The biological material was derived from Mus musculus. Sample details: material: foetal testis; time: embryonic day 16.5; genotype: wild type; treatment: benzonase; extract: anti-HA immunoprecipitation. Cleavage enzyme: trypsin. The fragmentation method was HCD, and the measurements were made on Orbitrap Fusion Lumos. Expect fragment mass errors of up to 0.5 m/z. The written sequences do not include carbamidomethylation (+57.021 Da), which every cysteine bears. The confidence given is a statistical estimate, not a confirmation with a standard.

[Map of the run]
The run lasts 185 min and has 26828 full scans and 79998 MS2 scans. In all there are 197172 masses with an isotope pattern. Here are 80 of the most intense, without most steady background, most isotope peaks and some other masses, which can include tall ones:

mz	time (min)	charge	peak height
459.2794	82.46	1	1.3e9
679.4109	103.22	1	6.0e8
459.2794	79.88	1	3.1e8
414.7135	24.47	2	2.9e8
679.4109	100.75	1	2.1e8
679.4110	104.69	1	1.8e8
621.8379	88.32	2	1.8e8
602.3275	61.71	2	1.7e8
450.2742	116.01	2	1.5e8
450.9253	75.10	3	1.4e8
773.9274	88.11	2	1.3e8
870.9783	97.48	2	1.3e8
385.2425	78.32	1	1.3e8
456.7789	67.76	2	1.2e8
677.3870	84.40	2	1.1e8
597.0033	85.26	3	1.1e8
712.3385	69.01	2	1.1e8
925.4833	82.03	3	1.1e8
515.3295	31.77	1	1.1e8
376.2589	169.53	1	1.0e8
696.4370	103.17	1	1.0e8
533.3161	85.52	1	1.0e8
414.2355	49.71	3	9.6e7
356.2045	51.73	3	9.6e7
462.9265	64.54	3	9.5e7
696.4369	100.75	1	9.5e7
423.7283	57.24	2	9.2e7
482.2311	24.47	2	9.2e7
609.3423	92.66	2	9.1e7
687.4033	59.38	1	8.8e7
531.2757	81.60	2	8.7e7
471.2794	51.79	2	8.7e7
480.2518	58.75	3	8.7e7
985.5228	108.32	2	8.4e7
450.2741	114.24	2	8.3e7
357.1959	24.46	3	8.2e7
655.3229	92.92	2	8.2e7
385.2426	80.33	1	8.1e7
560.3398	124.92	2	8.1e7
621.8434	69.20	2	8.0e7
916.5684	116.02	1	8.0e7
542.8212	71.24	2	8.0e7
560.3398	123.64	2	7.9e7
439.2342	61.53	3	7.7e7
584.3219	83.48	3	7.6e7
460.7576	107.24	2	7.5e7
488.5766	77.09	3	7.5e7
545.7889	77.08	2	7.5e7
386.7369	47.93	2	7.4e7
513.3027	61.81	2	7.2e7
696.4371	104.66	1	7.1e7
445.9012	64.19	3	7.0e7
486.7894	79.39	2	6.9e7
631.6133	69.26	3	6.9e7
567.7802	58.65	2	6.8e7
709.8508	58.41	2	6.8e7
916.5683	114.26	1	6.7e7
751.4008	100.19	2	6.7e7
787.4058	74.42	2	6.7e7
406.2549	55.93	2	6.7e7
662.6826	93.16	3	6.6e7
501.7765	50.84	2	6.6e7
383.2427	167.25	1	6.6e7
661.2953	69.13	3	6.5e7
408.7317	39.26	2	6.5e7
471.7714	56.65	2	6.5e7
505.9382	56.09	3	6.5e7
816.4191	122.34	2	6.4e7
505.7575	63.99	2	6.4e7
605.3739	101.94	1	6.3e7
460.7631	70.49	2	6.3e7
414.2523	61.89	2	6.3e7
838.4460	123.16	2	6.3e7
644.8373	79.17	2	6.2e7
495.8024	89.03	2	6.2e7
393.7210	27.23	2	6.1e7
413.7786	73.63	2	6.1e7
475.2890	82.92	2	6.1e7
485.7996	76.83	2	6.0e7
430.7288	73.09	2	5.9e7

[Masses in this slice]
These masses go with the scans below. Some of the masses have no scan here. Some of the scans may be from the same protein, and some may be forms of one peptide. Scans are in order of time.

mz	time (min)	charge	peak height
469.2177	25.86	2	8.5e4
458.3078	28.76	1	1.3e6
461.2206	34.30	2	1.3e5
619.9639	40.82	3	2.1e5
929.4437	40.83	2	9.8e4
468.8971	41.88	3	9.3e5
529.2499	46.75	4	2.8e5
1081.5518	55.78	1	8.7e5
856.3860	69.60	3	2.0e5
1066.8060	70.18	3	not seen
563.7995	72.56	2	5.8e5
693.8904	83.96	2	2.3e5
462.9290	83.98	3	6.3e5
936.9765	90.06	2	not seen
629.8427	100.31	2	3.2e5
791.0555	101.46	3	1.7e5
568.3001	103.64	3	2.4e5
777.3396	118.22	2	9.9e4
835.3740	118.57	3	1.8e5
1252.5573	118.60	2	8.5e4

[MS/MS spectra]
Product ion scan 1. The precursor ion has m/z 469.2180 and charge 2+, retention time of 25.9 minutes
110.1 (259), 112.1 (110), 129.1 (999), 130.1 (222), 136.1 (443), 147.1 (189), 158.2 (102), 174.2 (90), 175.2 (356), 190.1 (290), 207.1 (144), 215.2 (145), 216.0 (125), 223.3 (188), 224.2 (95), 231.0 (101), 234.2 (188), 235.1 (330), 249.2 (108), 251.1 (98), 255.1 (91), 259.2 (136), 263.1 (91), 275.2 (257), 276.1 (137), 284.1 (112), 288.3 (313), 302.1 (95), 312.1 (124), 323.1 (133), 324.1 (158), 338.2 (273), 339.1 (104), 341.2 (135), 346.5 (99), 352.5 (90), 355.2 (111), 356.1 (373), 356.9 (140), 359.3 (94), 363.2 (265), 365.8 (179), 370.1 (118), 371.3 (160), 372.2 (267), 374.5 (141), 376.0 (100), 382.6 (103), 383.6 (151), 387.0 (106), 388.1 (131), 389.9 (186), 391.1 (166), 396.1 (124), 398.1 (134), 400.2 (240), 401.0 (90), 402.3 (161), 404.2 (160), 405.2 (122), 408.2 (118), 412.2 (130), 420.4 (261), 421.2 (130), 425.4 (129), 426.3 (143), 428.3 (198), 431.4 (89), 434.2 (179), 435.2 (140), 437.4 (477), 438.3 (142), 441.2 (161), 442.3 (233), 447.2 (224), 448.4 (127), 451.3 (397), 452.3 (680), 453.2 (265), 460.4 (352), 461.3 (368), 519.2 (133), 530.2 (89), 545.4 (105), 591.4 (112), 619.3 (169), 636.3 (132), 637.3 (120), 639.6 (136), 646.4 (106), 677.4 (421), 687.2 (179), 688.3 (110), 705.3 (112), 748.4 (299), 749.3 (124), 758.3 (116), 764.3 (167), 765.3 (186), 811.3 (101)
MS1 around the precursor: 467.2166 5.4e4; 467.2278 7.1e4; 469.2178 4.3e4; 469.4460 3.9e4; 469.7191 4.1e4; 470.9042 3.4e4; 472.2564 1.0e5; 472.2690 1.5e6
Top hit: [Acetyl]-M[Oxidation]ETAGDKK, probability 0.99
Peaks accounted for: 147.1 -> y1+ | 275.2 -> y2+ | 447.2 -> y4+ | 619.3 -> y6+ | 748.4 -> y7+ | 190.1 -> b1+ | 129.1 -> y1-H2O+ | 460.4 -> precursor-H2O++ | 749.3 -> y7+ isotope

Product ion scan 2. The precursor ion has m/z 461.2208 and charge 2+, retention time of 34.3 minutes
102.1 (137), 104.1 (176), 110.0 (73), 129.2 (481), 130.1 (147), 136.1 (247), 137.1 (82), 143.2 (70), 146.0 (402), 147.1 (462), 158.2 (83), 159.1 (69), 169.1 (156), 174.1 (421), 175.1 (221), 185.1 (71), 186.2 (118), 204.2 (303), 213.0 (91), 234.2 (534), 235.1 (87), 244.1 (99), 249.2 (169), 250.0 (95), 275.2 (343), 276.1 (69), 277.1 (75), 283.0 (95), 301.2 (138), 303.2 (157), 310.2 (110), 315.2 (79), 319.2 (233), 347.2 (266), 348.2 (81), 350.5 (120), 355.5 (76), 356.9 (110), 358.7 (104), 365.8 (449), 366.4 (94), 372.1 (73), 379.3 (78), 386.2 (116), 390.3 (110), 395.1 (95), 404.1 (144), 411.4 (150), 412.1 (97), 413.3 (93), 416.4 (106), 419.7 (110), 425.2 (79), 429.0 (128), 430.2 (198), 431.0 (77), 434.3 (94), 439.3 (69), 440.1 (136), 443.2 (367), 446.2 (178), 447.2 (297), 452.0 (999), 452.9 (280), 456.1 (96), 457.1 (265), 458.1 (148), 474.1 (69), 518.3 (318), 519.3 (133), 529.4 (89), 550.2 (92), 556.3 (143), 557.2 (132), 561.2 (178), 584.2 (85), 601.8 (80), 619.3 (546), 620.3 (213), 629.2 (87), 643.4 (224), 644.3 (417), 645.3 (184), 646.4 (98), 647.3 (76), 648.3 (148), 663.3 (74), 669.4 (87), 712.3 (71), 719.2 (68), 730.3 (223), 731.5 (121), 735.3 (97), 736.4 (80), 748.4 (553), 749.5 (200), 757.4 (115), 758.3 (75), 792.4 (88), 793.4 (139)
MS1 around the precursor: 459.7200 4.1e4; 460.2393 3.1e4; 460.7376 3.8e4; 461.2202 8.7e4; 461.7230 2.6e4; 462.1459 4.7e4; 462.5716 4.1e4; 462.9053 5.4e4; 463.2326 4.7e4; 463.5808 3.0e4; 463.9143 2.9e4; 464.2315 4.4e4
Against scan 1, the neutral mass is about 15.99 Da lighter. The peaks in common include that scan's y1+, y2+, y4+, y6+ and y7+. Shifted by that mass: that scan's b1+ to 174.1.
Top hit: [Acetyl]-METAGDKK, probability 0.99
Peaks accounted for: 147.1 -> y1+ | 275.2 -> y2+ | 390.3 -> y3+ | 447.2 -> y4+ | 518.3 -> y5+ | 619.3 -> y6+ | 748.4 -> y7+ | 174.1 -> b1+ | 303.2 -> b2+ | 404.1 -> b3+ | 129.2 -> y1-H2O+ | 372.1 -> y3-H2O+ | 430.2 -> y4-NH3+ | 386.2 -> b3-H2O+ | 457.1 -> b4-H2O+ | 629.2 -> b6-H2O+ | 146.0 -> a1+ | 452.0 -> precursor-H2O++ | 104.1 -> Imm-M | 431.0 -> y4-NH3+ isotope | 519.3 -> y5+ isotope | 620.3 -> y6+ isotope | 749.5 -> y7+ isotope

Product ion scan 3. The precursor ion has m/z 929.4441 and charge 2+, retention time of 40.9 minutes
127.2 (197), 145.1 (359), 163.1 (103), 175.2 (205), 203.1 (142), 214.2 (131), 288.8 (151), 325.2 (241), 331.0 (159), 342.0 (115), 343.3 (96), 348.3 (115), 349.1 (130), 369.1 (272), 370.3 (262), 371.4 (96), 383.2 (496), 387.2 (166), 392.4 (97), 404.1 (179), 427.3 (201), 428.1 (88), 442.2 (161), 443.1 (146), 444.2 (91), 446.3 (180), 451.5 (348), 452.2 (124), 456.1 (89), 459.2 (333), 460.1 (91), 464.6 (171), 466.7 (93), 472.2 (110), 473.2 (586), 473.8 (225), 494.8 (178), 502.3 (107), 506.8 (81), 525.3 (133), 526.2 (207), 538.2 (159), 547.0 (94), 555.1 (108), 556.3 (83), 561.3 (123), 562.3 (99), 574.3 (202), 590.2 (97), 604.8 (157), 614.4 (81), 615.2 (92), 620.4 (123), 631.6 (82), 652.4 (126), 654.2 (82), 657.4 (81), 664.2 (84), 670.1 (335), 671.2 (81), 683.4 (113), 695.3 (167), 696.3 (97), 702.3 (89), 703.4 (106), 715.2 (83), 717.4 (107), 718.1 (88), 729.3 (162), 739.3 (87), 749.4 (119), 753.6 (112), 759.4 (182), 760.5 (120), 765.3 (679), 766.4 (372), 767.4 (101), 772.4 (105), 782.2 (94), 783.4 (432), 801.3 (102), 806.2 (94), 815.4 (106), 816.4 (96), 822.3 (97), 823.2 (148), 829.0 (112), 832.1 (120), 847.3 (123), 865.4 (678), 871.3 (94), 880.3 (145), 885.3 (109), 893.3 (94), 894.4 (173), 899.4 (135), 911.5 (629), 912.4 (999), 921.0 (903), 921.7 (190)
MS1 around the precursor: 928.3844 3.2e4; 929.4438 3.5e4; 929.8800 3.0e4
Top hit: VNNLNVEENNSGDQRR, probability 0.99
Peaks accounted for: 175.2 -> y1+ | 459.2 -> y3+ | 574.3 -> y4+ | 214.2 -> b2+ | 783.4 -> b7+ | 912.4 -> b8+ | 442.2 -> y3-NH3+ | 765.3 -> b7-H2O+ | 894.4 -> b8-H2O+ | 538.2 -> b5-NH3+ or y9++ | 460.1 -> y3+ isotope | 766.4 -> b7-H2O+ isotope

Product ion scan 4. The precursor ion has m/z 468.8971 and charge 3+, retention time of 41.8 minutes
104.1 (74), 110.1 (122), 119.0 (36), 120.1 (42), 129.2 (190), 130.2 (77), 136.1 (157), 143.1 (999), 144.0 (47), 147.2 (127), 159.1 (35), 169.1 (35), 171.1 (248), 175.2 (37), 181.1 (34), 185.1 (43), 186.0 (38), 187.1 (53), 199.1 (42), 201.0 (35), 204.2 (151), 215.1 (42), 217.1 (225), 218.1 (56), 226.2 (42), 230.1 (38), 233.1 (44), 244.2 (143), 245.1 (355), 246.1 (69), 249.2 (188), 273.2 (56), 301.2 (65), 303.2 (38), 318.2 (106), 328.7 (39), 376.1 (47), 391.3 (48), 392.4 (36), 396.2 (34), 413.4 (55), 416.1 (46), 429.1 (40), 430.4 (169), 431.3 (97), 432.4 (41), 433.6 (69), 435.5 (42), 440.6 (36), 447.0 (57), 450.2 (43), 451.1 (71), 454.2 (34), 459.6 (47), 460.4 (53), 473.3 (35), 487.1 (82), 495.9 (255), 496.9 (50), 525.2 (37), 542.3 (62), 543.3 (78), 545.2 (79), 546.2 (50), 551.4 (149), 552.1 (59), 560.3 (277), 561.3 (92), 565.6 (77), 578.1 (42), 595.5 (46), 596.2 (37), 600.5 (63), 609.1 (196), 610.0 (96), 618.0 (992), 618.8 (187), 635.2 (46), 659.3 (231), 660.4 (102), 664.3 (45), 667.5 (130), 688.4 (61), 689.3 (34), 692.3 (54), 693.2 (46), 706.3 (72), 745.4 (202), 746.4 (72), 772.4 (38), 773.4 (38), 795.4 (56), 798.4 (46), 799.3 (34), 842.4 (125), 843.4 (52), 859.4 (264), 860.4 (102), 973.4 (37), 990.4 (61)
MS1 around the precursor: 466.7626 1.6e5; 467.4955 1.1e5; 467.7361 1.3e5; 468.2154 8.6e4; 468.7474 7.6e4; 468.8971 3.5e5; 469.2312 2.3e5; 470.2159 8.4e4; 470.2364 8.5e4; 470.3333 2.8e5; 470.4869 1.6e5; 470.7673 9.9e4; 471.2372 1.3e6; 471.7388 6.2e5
Top hit: AVDEMNGKELNGK, probability 0.99
Peaks accounted for: 147.2 -> y1+ | 204.2 -> y2+ | 318.2 -> y3+ | 431.3 -> y4+ | 560.3 -> y5+ | 688.4 -> y6+ | 745.4 -> y7+ | 249.2 -> y7+++ | 859.4 -> y8+ | 430.4 -> y8++ | 990.4 -> y9+ | 495.9 -> y9++ | 618.0 -> y11++ | 667.5 -> y12++ | 171.1 -> b2+ | 129.2 -> y1-H2O+ | 187.1 -> y2-NH3+ | 301.2 -> y3-NH3+ | 542.3 -> y5-H2O+ | 543.3 -> y5-NH3+ | 842.4 -> y8-NH3+ | 551.4 -> y10-H2O++ | 143.1 -> a2+ | 104.1 -> Imm-M | 561.3 -> y5+ isotope | 689.3 -> y6+ isotope | 746.4 -> y7+ isotope | 843.4 -> y8-NH3+ isotope | 860.4 -> y8+ isotope

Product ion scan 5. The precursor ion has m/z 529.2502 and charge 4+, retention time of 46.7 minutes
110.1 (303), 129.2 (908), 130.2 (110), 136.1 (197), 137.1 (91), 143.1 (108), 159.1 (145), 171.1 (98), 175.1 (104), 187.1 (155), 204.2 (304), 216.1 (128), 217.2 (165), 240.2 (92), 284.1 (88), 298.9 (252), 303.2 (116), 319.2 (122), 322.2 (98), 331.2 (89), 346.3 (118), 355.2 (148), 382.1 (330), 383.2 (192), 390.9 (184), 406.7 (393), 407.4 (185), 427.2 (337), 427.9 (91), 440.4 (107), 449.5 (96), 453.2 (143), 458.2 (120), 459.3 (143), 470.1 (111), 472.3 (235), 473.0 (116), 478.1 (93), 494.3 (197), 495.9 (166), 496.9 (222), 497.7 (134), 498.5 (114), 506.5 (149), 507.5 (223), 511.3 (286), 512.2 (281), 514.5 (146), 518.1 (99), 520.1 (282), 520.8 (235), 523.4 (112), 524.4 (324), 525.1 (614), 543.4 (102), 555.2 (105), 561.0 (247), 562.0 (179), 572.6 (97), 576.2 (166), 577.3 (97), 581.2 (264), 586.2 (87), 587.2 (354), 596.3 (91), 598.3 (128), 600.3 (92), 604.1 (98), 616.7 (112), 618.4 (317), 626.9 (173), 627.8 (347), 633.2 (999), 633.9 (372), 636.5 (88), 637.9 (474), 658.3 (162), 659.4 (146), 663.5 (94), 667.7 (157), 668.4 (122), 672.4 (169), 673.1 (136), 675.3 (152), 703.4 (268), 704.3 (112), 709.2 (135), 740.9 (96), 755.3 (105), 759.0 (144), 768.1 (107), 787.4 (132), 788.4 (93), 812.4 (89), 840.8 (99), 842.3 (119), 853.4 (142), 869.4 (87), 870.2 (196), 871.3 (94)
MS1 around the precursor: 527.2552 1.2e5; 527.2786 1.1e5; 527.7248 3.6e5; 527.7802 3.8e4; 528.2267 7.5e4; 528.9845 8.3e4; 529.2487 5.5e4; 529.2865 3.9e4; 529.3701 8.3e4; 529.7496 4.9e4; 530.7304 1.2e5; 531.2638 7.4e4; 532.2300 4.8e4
Top hit: HEDAQKAVDEMNGKELN[Deamidated]GK, probability 0.90 or HEDAQKAVDEMN[Deamidated]GKELNGK, probability 0.05
Peaks accounted for, assuming the first: 204.2 -> y2+ | 319.2 -> y3+ | 618.4 -> y11++ | 703.4 -> y13++ | 382.1 -> b3+ | 453.2 -> b4+ | 581.2 -> b5+ | 709.2 -> b6+ | 627.8 -> b11++ | 637.9 -> b17+++ | 129.2 -> y1-H2O+ | 110.1 -> Imm-H

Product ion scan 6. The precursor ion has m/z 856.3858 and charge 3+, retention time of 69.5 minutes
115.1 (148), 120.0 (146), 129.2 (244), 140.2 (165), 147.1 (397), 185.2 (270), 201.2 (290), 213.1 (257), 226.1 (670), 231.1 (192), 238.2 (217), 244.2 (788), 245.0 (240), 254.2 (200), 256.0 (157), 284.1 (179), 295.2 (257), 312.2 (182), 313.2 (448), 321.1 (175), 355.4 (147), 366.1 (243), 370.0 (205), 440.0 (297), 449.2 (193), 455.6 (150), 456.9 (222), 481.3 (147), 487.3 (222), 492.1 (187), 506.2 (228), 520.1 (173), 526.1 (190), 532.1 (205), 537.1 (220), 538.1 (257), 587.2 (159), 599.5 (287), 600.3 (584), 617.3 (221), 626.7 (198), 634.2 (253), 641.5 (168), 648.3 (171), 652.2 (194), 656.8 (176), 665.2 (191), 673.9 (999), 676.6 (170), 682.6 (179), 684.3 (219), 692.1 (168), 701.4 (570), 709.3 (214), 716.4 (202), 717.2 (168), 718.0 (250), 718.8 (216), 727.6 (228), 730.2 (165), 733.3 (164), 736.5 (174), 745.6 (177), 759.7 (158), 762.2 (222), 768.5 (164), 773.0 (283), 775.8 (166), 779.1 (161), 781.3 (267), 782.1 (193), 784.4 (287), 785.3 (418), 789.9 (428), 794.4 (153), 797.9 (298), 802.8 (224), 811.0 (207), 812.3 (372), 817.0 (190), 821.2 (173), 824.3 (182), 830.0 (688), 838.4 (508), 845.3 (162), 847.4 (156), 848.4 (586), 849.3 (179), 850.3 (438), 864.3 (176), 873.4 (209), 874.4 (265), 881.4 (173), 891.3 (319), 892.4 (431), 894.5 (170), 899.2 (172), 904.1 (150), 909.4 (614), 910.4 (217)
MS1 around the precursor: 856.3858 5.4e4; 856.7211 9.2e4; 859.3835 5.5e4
Top hit: AGPGTTYNFPQSPSANEM[Oxidation]TNNQPK, probability 0.98
Peaks accounted for: 147.1 -> y1+ | 244.2 -> y2+ | 600.3 -> y5+ | 701.4 -> y6+ | 848.4 -> y7+ | 673.9 -> y12++ | 781.3 -> y14++ | 830.0 -> y15++ | 226.1 -> b3+ | 648.3 -> b7+ | 762.2 -> b8+ | 909.4 -> b9+ | 684.3 -> y6-NH3+ | 892.4 -> b9-NH3+ | 850.3 -> precursor-H2O+++ | 120.0 -> Imm-F | 849.3 -> y7+ isotope | 910.4 -> b9+ isotope

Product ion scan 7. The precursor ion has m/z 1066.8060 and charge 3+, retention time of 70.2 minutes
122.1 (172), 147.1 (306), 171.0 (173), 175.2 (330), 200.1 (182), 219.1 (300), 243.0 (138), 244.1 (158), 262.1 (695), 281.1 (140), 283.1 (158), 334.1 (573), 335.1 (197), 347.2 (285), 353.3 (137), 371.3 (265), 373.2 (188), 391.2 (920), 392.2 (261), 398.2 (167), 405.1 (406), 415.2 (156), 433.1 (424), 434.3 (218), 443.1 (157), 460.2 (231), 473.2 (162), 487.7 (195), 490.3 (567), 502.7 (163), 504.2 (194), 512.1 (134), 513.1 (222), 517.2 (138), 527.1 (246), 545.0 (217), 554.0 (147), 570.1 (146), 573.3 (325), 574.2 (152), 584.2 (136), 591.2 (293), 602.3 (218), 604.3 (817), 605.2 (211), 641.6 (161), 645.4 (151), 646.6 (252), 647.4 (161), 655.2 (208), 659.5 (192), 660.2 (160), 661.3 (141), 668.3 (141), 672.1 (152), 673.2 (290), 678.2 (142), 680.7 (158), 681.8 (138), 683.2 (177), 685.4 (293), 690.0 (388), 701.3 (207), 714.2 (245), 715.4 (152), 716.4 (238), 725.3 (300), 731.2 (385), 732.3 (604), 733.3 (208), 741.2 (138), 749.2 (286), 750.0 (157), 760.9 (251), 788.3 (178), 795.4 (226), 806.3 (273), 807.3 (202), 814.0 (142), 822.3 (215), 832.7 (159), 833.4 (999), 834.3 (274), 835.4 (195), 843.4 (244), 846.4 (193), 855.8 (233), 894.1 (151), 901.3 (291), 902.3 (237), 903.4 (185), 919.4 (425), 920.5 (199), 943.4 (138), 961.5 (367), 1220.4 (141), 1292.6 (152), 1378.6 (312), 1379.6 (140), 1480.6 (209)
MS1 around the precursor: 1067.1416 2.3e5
Top hit: M[Oxidation]ADVGTSAGISEADGAAAQTSADGSQTQNVESR, probability 0.99
Peaks accounted for: 175.2 -> y1+ | 262.1 -> y2+ | 391.2 -> y3+ | 490.3 -> y4+ | 604.3 -> y5+ | 732.3 -> y6+ | 833.4 -> y7+ | 961.5 -> y8+ | 1220.4 -> y11+ | 219.1 -> b2+ | 334.1 -> b3+ | 433.1 -> b4+ | 591.2 -> b6+ | 678.2 -> b7+ | 749.2 -> b8+ | 806.3 -> b9+ | 919.4 -> b10+ | 725.3 -> b16++ | 760.9 -> b17++ | 373.2 -> y3-H2O+ | 573.3 -> b6-H2O+ | 660.2 -> b7-H2O+ | 731.2 -> b8-H2O+ | 788.3 -> b9-H2O+ | 716.4 -> b16-H2O++ | 690.0 -> y13++ or b15++ | 1378.6 -> y13+ or b15+ | 392.2 -> y3+ isotope | 574.2 -> b6-H2O+ isotope | 605.2 -> y5+ isotope | 733.3 -> y6+ isotope | 750.0 -> b8+ isotope | 834.3 -> y7+ isotope | 920.5 -> b10+ isotope

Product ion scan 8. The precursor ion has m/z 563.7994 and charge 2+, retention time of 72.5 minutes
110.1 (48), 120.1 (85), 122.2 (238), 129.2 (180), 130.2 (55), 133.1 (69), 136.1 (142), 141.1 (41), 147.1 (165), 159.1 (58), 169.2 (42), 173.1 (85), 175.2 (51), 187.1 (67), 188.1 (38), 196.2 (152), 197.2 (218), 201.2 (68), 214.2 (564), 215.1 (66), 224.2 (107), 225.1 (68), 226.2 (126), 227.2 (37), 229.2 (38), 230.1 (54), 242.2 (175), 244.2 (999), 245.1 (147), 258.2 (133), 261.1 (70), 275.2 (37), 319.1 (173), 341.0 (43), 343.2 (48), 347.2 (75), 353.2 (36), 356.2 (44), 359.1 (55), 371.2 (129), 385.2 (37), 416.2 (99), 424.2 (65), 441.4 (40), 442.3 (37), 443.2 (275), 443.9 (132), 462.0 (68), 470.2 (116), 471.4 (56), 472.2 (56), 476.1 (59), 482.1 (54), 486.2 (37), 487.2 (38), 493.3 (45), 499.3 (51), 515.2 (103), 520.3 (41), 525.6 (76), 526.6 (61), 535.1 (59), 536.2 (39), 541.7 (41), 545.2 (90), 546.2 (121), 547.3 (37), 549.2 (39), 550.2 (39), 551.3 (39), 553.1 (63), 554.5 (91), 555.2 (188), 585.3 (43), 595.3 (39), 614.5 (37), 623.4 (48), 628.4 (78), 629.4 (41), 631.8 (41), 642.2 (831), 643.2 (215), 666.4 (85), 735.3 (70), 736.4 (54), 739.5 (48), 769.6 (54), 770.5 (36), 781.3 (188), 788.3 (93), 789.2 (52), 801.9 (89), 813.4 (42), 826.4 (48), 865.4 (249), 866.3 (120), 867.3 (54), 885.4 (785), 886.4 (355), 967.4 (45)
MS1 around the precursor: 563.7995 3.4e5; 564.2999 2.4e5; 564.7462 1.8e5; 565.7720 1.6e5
Top hit: QLPCLVGDPK, probability 0.99
Peaks accounted for: 147.1 -> y1+ | 244.2 -> y2+ | 359.1 -> y3+ | 416.2 -> y4+ | 515.2 -> y5+ | 258.2 -> y5++ | 628.4 -> y6+ | 788.3 -> y7+ | 885.4 -> y8+ | 443.2 -> y8++ | 242.2 -> b2+ | 499.3 -> b4+ | 129.2 -> y1-H2O+ | 226.2 -> y2-H2O+ | 224.2 -> b2-H2O+ | 595.3 -> b5-NH3+ | 865.4 -> b8-H2O+ | 214.2 -> a2+ | 629.4 -> y6+ isotope | 789.2 -> y7+ isotope | 866.3 -> b8-H2O+ isotope | 886.4 -> y8+ isotope

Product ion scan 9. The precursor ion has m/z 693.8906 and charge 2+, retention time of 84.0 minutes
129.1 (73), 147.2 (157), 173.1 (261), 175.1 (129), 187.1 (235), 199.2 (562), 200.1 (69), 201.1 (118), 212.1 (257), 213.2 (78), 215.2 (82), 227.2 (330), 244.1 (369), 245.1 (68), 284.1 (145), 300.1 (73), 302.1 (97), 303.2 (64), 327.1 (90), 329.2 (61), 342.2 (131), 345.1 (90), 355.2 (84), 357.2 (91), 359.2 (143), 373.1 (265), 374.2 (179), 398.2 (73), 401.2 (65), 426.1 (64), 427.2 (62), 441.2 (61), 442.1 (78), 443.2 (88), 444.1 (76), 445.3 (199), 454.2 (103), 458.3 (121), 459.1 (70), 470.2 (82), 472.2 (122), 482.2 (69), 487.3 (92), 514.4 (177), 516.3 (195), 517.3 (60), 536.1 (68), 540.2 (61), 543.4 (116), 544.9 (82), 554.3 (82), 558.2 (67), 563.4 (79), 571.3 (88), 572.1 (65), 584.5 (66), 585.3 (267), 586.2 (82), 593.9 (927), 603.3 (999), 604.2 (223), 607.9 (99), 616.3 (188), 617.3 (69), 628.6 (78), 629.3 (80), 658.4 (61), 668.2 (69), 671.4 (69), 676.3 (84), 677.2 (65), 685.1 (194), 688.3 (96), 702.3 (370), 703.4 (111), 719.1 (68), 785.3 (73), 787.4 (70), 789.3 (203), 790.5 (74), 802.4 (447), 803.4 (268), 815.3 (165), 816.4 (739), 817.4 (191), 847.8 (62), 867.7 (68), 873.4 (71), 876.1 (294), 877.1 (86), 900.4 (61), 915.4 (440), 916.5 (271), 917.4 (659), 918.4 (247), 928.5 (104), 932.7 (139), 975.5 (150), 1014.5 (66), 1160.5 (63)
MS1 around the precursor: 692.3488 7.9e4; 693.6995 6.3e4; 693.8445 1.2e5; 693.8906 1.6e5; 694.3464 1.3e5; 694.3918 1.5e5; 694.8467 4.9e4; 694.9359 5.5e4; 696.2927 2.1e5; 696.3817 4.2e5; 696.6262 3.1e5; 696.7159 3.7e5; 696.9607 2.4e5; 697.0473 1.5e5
Top hit: ATEAVLWEALRK, probability 0.98
Peaks accounted for: 147.2 -> y1+ | 303.2 -> y2+ | 487.3 -> y4+ | 616.3 -> y5+ | 802.4 -> y6+ | 915.4 -> y7+ | 458.3 -> y7++ | 1014.5 -> y8+ | 543.4 -> y9++ | 607.9 -> y10++ | 658.4 -> y11++ | 173.1 -> b2+ | 302.1 -> b3+ | 373.1 -> b4+ | 472.2 -> b5+ | 585.3 -> b6+ | 900.4 -> b8+ | 129.1 -> y1-H2O+ | 398.2 -> y3-H2O+ | 284.1 -> b3-H2O+ | 355.2 -> b4-H2O+ | 454.2 -> b5-H2O+ | 345.1 -> a4+ | 685.1 -> precursor-H2O++ | 586.2 -> b6+ isotope | 617.3 -> y5+ isotope | 803.4 -> y6+ isotope | 916.5 -> y7+ isotope

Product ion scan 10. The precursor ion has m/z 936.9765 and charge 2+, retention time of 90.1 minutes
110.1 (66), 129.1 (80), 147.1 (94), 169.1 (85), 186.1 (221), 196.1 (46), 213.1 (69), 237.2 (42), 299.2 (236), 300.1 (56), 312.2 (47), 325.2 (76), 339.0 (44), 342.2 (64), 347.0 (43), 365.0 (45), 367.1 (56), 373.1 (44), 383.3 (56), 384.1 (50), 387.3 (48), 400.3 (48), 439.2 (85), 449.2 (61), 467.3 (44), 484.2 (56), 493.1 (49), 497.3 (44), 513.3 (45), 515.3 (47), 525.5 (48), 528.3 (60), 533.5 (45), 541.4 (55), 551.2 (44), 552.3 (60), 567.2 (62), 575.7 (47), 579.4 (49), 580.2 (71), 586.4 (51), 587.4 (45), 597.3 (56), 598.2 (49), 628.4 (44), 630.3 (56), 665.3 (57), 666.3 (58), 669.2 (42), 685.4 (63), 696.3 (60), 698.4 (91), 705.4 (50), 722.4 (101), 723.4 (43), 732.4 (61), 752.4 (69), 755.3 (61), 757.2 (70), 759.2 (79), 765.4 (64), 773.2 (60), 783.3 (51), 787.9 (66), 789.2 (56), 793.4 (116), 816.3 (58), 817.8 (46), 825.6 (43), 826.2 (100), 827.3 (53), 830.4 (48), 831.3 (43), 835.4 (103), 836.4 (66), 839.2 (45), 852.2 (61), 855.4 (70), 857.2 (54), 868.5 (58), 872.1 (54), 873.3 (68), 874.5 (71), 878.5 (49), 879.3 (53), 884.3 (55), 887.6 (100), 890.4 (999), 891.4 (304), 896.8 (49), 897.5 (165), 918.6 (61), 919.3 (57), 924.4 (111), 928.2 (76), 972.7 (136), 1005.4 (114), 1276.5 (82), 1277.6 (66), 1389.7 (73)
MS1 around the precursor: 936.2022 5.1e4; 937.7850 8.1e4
Top hit: GQLGQITGLDPAGPEYTR, probability 0.99
Peaks accounted for: 439.2 -> y3+ | 665.3 -> y5+ | 722.4 -> y6+ | 793.4 -> y7+ | 890.4 -> y8+ | 1005.4 -> y9+ | 1276.5 -> y12+ | 1389.7 -> y13+ | 787.9 -> y15++ | 186.1 -> b2+ | 299.2 -> b3+ | 484.2 -> b5+ | 597.3 -> b6+ | 698.4 -> b7+ | 755.3 -> b8+ | 868.5 -> b9+ | 551.2 -> y4-NH3+ | 705.4 -> y6-NH3+ | 835.4 -> y16-H2O++ | 169.1 -> b2-NH3+ | 467.3 -> b5-NH3+ | 723.4 -> y6+ isotope | 891.4 -> y8+ isotope | 1277.6 -> y12+ isotope

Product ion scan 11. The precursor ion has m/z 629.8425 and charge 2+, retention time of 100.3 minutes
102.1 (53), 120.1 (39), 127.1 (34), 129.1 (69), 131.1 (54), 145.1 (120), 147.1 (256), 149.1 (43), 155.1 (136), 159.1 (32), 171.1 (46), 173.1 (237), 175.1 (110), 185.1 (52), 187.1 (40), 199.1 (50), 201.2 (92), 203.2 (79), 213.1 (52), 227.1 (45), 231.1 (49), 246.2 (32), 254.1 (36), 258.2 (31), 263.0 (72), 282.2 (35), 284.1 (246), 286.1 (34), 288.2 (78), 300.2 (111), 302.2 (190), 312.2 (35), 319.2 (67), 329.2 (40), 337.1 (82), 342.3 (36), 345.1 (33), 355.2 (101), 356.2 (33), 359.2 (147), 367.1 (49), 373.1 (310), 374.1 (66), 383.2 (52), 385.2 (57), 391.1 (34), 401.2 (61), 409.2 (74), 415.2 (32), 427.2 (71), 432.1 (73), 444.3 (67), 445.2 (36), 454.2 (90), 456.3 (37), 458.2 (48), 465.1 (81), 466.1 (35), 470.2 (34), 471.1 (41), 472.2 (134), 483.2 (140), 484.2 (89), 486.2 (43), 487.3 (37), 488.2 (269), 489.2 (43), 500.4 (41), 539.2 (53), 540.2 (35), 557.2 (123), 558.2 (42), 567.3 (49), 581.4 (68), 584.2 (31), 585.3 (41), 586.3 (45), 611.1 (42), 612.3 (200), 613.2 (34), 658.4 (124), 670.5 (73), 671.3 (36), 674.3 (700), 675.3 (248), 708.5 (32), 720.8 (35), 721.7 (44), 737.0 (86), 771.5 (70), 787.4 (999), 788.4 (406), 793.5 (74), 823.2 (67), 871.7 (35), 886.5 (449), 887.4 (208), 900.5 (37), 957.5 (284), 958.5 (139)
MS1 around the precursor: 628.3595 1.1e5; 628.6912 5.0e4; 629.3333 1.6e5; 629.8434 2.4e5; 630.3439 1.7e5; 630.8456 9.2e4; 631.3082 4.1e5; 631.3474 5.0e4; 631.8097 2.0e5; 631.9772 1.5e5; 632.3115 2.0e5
Relative to scan 9, this peptide measures about 128.10 Da lighter. Shared peaks include that scan's b2+, b3+, b4+, b5+, b6+ and b8+. Moved by the same mass: scan 9's y2+ to 175.1 (y1+ here), y4+ to 359.2 (y3+ here), y5+ to 488.2 (y4+ here), y6+ to 674.3 (y5+ here), y7+ to 787.4 (y6+ here).
Top hit: ATEAVLWEALR, probability 0.99
Peaks accounted for: 175.1 -> y1+ | 288.2 -> y2+ | 359.2 -> y3+ | 488.2 -> y4+ | 674.3 -> y5+ | 787.4 -> y6+ | 886.5 -> y7+ | 957.5 -> y8+ | 173.1 -> b2+ | 302.2 -> b3+ | 373.1 -> b4+ | 472.2 -> b5+ | 585.3 -> b6+ | 771.5 -> b7+ | 900.5 -> b8+ | 155.1 -> b2-H2O+ | 284.1 -> b3-H2O+ | 355.2 -> b4-H2O+ | 454.2 -> b5-H2O+ | 567.3 -> b6-H2O+ | 145.1 -> a2+ | 345.1 -> a4+ | 159.1 -> Imm-W | 374.1 -> b4+ isotope | 489.2 -> y4+ isotope | 675.3 -> y5+ isotope | 788.4 -> y6+ isotope | 887.4 -> y7+ isotope | 958.5 -> y8+ isotope

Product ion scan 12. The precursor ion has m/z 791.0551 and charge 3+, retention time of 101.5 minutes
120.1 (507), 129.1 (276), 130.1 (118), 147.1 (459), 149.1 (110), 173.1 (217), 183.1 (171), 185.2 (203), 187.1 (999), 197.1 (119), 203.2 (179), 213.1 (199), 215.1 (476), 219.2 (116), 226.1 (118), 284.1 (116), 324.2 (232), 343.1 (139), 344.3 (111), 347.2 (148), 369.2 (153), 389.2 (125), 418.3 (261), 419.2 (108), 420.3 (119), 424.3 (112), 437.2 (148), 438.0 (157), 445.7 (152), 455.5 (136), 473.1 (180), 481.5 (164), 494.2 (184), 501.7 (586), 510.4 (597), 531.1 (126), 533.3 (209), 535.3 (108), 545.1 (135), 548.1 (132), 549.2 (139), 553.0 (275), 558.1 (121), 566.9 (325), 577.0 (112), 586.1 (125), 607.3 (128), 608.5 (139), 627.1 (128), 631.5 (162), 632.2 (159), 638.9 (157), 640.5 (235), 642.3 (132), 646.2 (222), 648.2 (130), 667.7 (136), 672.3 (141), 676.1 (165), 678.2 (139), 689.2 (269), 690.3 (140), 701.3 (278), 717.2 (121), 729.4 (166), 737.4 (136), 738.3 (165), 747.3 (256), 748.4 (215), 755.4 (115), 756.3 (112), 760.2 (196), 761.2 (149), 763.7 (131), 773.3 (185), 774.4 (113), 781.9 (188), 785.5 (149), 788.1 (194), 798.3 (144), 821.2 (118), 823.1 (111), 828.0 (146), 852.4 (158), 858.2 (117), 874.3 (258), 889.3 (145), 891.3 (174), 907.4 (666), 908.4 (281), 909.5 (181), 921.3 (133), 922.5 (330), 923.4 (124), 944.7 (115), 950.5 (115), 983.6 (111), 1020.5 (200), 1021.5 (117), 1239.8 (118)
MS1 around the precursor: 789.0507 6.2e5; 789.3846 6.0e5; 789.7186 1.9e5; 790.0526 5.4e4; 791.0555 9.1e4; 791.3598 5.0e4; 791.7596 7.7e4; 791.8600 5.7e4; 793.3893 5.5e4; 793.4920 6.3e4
Top hit: QGHNPEGGNAGLFALCTLDGTLK picked at isotope +1, probability 0.99
Peaks accounted for: 147.1 -> y1+ | 418.3 -> y4+ | 533.3 -> y5+ | 747.3 -> y7+ | 907.4 -> y8+ | 1020.5 -> y9+ | 437.2 -> b4+ | 219.2 -> b4++ | 389.2 -> b8++ | 891.3 -> b9+ | 510.4 -> b11++ | 566.9 -> b12++ | 760.2 -> b8-NH3+ | 874.3 -> b9-NH3+ | 501.7 -> b11-H2O++ or b11-NH3++ | 646.2 -> b6-NH3+ or y6+ | 729.4 -> y7-H2O+ or y21+++ | 120.1 -> Imm-F | 908.4 -> y8+ isotope | 1021.5 -> y9+ isotope

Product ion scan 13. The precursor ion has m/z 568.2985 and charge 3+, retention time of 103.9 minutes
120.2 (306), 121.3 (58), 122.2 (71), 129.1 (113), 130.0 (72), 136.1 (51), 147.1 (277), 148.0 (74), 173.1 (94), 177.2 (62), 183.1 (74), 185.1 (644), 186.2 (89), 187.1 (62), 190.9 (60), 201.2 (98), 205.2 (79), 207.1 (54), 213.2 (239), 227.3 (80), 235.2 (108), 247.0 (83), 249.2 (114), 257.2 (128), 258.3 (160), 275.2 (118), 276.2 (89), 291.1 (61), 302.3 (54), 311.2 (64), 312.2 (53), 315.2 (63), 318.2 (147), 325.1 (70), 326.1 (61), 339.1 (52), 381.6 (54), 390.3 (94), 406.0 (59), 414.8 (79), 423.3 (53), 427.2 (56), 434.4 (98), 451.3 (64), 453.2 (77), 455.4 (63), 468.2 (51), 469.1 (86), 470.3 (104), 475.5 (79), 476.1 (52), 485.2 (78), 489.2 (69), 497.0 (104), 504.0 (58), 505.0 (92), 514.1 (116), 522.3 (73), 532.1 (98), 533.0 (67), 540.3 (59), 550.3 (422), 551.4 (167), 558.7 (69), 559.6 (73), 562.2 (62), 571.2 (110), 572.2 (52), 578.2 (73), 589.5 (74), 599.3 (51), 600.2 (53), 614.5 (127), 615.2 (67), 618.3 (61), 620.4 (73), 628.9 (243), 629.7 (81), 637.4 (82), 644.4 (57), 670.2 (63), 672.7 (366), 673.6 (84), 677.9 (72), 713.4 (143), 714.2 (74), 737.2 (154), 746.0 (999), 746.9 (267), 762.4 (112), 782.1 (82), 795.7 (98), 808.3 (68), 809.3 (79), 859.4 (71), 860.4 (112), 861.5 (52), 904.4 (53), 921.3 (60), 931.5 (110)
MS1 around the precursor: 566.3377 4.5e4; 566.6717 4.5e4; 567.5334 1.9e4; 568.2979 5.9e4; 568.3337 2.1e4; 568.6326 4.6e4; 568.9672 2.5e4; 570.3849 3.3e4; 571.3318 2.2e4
Top hit: LVFSTFSLFRDDQK, probability 0.99
Peaks accounted for: 147.1 -> y1+ | 275.2 -> y2+ | 390.3 -> y3+ | 808.3 -> y6+ | 921.3 -> y7+ | 628.9 -> y10++ | 672.7 -> y11++ | 746.0 -> y12++ | 795.7 -> y13++ | 213.2 -> b2+ | 129.1 -> y1-H2O+ | 257.2 -> y2-H2O+ | 185.1 -> a2+ | 505.0 -> y8++ or y4+ | 120.2 -> Imm-F

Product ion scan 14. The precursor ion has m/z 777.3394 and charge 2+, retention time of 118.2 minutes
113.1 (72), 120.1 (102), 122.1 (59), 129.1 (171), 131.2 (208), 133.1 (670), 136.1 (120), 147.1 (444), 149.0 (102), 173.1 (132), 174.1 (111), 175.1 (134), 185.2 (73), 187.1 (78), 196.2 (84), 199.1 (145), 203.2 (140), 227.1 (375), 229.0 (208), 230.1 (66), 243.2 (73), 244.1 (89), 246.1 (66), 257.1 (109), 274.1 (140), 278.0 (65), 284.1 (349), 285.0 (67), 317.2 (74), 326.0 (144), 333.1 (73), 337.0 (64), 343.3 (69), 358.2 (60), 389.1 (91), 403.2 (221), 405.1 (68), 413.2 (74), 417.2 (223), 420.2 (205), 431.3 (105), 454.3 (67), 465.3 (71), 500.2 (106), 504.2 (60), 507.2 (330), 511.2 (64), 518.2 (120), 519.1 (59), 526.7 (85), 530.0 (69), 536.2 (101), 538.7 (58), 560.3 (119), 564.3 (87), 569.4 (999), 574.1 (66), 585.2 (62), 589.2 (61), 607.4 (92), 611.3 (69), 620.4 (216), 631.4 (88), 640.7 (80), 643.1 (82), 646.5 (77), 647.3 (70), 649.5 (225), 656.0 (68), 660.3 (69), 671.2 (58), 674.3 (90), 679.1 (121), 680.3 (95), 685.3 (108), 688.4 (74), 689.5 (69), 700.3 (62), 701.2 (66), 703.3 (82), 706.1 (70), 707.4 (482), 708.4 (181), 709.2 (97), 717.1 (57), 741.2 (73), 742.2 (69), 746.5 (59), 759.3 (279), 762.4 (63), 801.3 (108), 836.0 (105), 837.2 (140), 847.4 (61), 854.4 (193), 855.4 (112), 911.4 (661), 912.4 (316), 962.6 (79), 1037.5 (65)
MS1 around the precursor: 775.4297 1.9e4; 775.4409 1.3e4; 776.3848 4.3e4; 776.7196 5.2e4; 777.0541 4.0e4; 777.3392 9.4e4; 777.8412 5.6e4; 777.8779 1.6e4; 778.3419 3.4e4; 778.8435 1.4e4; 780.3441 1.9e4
Top hit: unassigned

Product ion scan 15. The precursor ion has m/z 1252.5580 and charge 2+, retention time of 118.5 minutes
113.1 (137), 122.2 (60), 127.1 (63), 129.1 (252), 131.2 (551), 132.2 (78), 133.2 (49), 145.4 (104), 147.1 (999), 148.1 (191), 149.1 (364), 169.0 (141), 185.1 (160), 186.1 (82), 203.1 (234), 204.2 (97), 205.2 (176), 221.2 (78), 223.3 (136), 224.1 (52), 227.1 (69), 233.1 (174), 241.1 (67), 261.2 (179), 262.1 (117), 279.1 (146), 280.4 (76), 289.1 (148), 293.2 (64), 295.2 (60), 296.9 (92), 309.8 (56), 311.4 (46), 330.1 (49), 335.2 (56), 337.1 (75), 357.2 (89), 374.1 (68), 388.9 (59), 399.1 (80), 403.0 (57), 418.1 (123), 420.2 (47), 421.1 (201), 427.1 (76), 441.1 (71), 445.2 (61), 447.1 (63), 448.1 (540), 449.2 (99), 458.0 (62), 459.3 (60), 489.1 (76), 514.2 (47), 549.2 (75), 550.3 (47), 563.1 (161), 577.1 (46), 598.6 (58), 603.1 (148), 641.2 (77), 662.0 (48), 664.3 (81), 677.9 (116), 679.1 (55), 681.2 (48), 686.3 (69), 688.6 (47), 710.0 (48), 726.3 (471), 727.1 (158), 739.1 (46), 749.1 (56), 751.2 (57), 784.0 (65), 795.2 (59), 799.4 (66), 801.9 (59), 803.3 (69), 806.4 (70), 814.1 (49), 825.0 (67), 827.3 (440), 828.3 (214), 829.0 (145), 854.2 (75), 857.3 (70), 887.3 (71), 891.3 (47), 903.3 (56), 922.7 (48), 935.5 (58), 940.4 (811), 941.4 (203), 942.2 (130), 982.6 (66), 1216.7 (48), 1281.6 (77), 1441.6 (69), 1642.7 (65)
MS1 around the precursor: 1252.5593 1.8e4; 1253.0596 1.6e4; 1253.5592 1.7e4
Top hit: M[Oxidation]ICQEANSLCDLILTYDGESR, probability 0.99
Peaks accounted for: 448.1 -> y4+ | 563.1 -> y5+ | 726.3 -> y6+ | 827.3 -> y7+ | 940.4 -> y8+ | 1281.6 -> y11+ | 1441.6 -> y12+ | 261.2 -> b2+ | 421.1 -> b3+ | 549.2 -> b4+ | 749.1 -> b6+ | 374.1 -> y3-NH3+ | 403.0 -> b3-H2O+ | 233.1 -> a2+ | 449.2 -> y4+ isotope | 828.3 -> y7+ isotope | 941.4 -> y8+ isotope

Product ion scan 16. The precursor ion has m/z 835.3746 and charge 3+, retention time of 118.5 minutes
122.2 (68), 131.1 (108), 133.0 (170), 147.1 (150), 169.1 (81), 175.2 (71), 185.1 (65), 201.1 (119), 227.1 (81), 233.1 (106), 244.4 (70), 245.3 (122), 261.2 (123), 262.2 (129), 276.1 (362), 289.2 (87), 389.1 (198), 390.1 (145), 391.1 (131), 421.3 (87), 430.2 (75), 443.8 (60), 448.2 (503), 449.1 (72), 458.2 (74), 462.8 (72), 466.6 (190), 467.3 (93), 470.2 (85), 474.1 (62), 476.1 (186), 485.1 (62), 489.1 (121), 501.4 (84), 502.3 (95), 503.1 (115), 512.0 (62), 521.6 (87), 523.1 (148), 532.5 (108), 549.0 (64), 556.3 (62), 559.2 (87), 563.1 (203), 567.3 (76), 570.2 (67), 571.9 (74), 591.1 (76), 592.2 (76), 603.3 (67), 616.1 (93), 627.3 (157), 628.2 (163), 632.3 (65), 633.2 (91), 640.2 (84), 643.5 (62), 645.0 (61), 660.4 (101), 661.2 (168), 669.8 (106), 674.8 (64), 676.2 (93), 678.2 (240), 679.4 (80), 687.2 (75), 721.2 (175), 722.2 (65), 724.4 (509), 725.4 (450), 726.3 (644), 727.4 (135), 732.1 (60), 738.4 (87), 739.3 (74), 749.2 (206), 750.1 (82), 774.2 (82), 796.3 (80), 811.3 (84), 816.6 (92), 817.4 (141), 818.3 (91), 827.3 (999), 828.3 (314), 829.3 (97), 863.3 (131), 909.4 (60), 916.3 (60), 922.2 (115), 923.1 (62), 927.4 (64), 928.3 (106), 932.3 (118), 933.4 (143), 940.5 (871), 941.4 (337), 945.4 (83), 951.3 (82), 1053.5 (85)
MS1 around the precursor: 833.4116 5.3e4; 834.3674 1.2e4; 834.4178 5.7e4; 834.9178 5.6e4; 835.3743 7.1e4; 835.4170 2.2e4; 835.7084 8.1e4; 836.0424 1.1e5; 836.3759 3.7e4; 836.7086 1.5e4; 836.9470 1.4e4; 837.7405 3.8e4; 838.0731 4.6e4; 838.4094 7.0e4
Same neutral mass as scan 15, at another charge and at about the same time. Recurring here: that scan's b2+, b4+, b6+, y4+, y5+, y7+ and y8+.
Top hit: M[Oxidation]ICQEANSLCDLILTYDGESR, probability 0.99
Peaks accounted for: 175.2 -> y1+ | 262.2 -> y2+ | 391.1 -> y3+ | 448.2 -> y4+ | 563.1 -> y5+ | 827.3 -> y7+ | 940.5 -> y8+ | 1053.5 -> y9+ | 261.2 -> b2+ | 549.0 -> b4+ | 678.2 -> b5+ | 749.2 -> b6+ | 863.3 -> b7+ | 669.8 -> b11++ | 430.2 -> y4-H2O+ | 632.3 -> y11-H2O++ | 732.1 -> b6-NH3+ | 932.3 -> b8-H2O+ | 603.3 -> b10-H2O++ | 233.1 -> a2+ | 721.2 -> y12++ or a6+ | 726.3 -> y6+ or b12++ | 449.1 -> y4+ isotope | 750.1 -> b6+ isotope | 828.3 -> y7+ isotope | 941.4 -> y8+ isotope

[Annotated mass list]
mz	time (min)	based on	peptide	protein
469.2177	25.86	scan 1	[Acetyl]-M[Oxidation]ETAGDKK	Dppa4
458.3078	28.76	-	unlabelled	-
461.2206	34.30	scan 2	[Acetyl]-METAGDKK	Dppa4
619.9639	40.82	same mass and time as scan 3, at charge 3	VNNLNVEENNSGDQRR	Maged1
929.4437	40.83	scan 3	VNNLNVEENNSGDQRR	Maged1
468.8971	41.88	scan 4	AVDEMNGKELNGK	Pabpc1
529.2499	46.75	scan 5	HEDAQKAVDEMNGKELN[Deamidated]GK (site uncertain)	Pabpc1
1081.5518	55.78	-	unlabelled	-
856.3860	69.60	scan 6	AGPGTTYNFPQSPSANEM[Oxidation]TNNQPK	Maged1
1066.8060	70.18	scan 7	M[Oxidation]ADVGTSAGISEADGAAAQTSADGSQTQNVESR	Maged1
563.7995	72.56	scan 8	QLPCLVGDPK	Cyp17a1
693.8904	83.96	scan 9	ATEAVLWEALRK	Maged1
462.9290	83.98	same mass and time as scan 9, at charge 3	ATEAVLWEALRK	Maged1
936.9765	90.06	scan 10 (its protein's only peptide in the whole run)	GQLGQITGLDPAGPEYTR	Pla1a (rests on one peptide)
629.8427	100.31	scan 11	ATEAVLWEALR	Maged1
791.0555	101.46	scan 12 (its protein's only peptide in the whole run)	QGHNPEGGNAGLFALCTLDGTLK picked at isotope +1	Itfg2 (rests on one peptide)
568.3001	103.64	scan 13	LVFSTFSLFRDDQK	Cyp17a1
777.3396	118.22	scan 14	unlabelled	-
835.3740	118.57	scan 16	M[Oxidation]ICQEANSLCDLILTYDGESR	Cyp17a1
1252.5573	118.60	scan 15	M[Oxidation]ICQEANSLCDLILTYDGESR	Cyp17a1

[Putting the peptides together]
- Scans 3, 6, 7, 9 and 11: 5 peptides of Melanoma-associated antigen D1 (Maged1, Q9QYH6). These scans cover residues 155-178, 204-236, 247-262 and 574-585 of its 775 residues.
- Scans 4 and 5: 2 peptides of Polyadenylate-binding protein 1 (Pabpc1, P29341). These scans cover residues 241-259 of its 636 residues.
- Scans 8, 13, 15 and 16: 3 peptides of Steroid 17-alpha-hydroxylase/17,20 lyase (Cyp17a1, P27786). These scans cover residues 127-140, 144-164 and 471-480 of its 507 residues.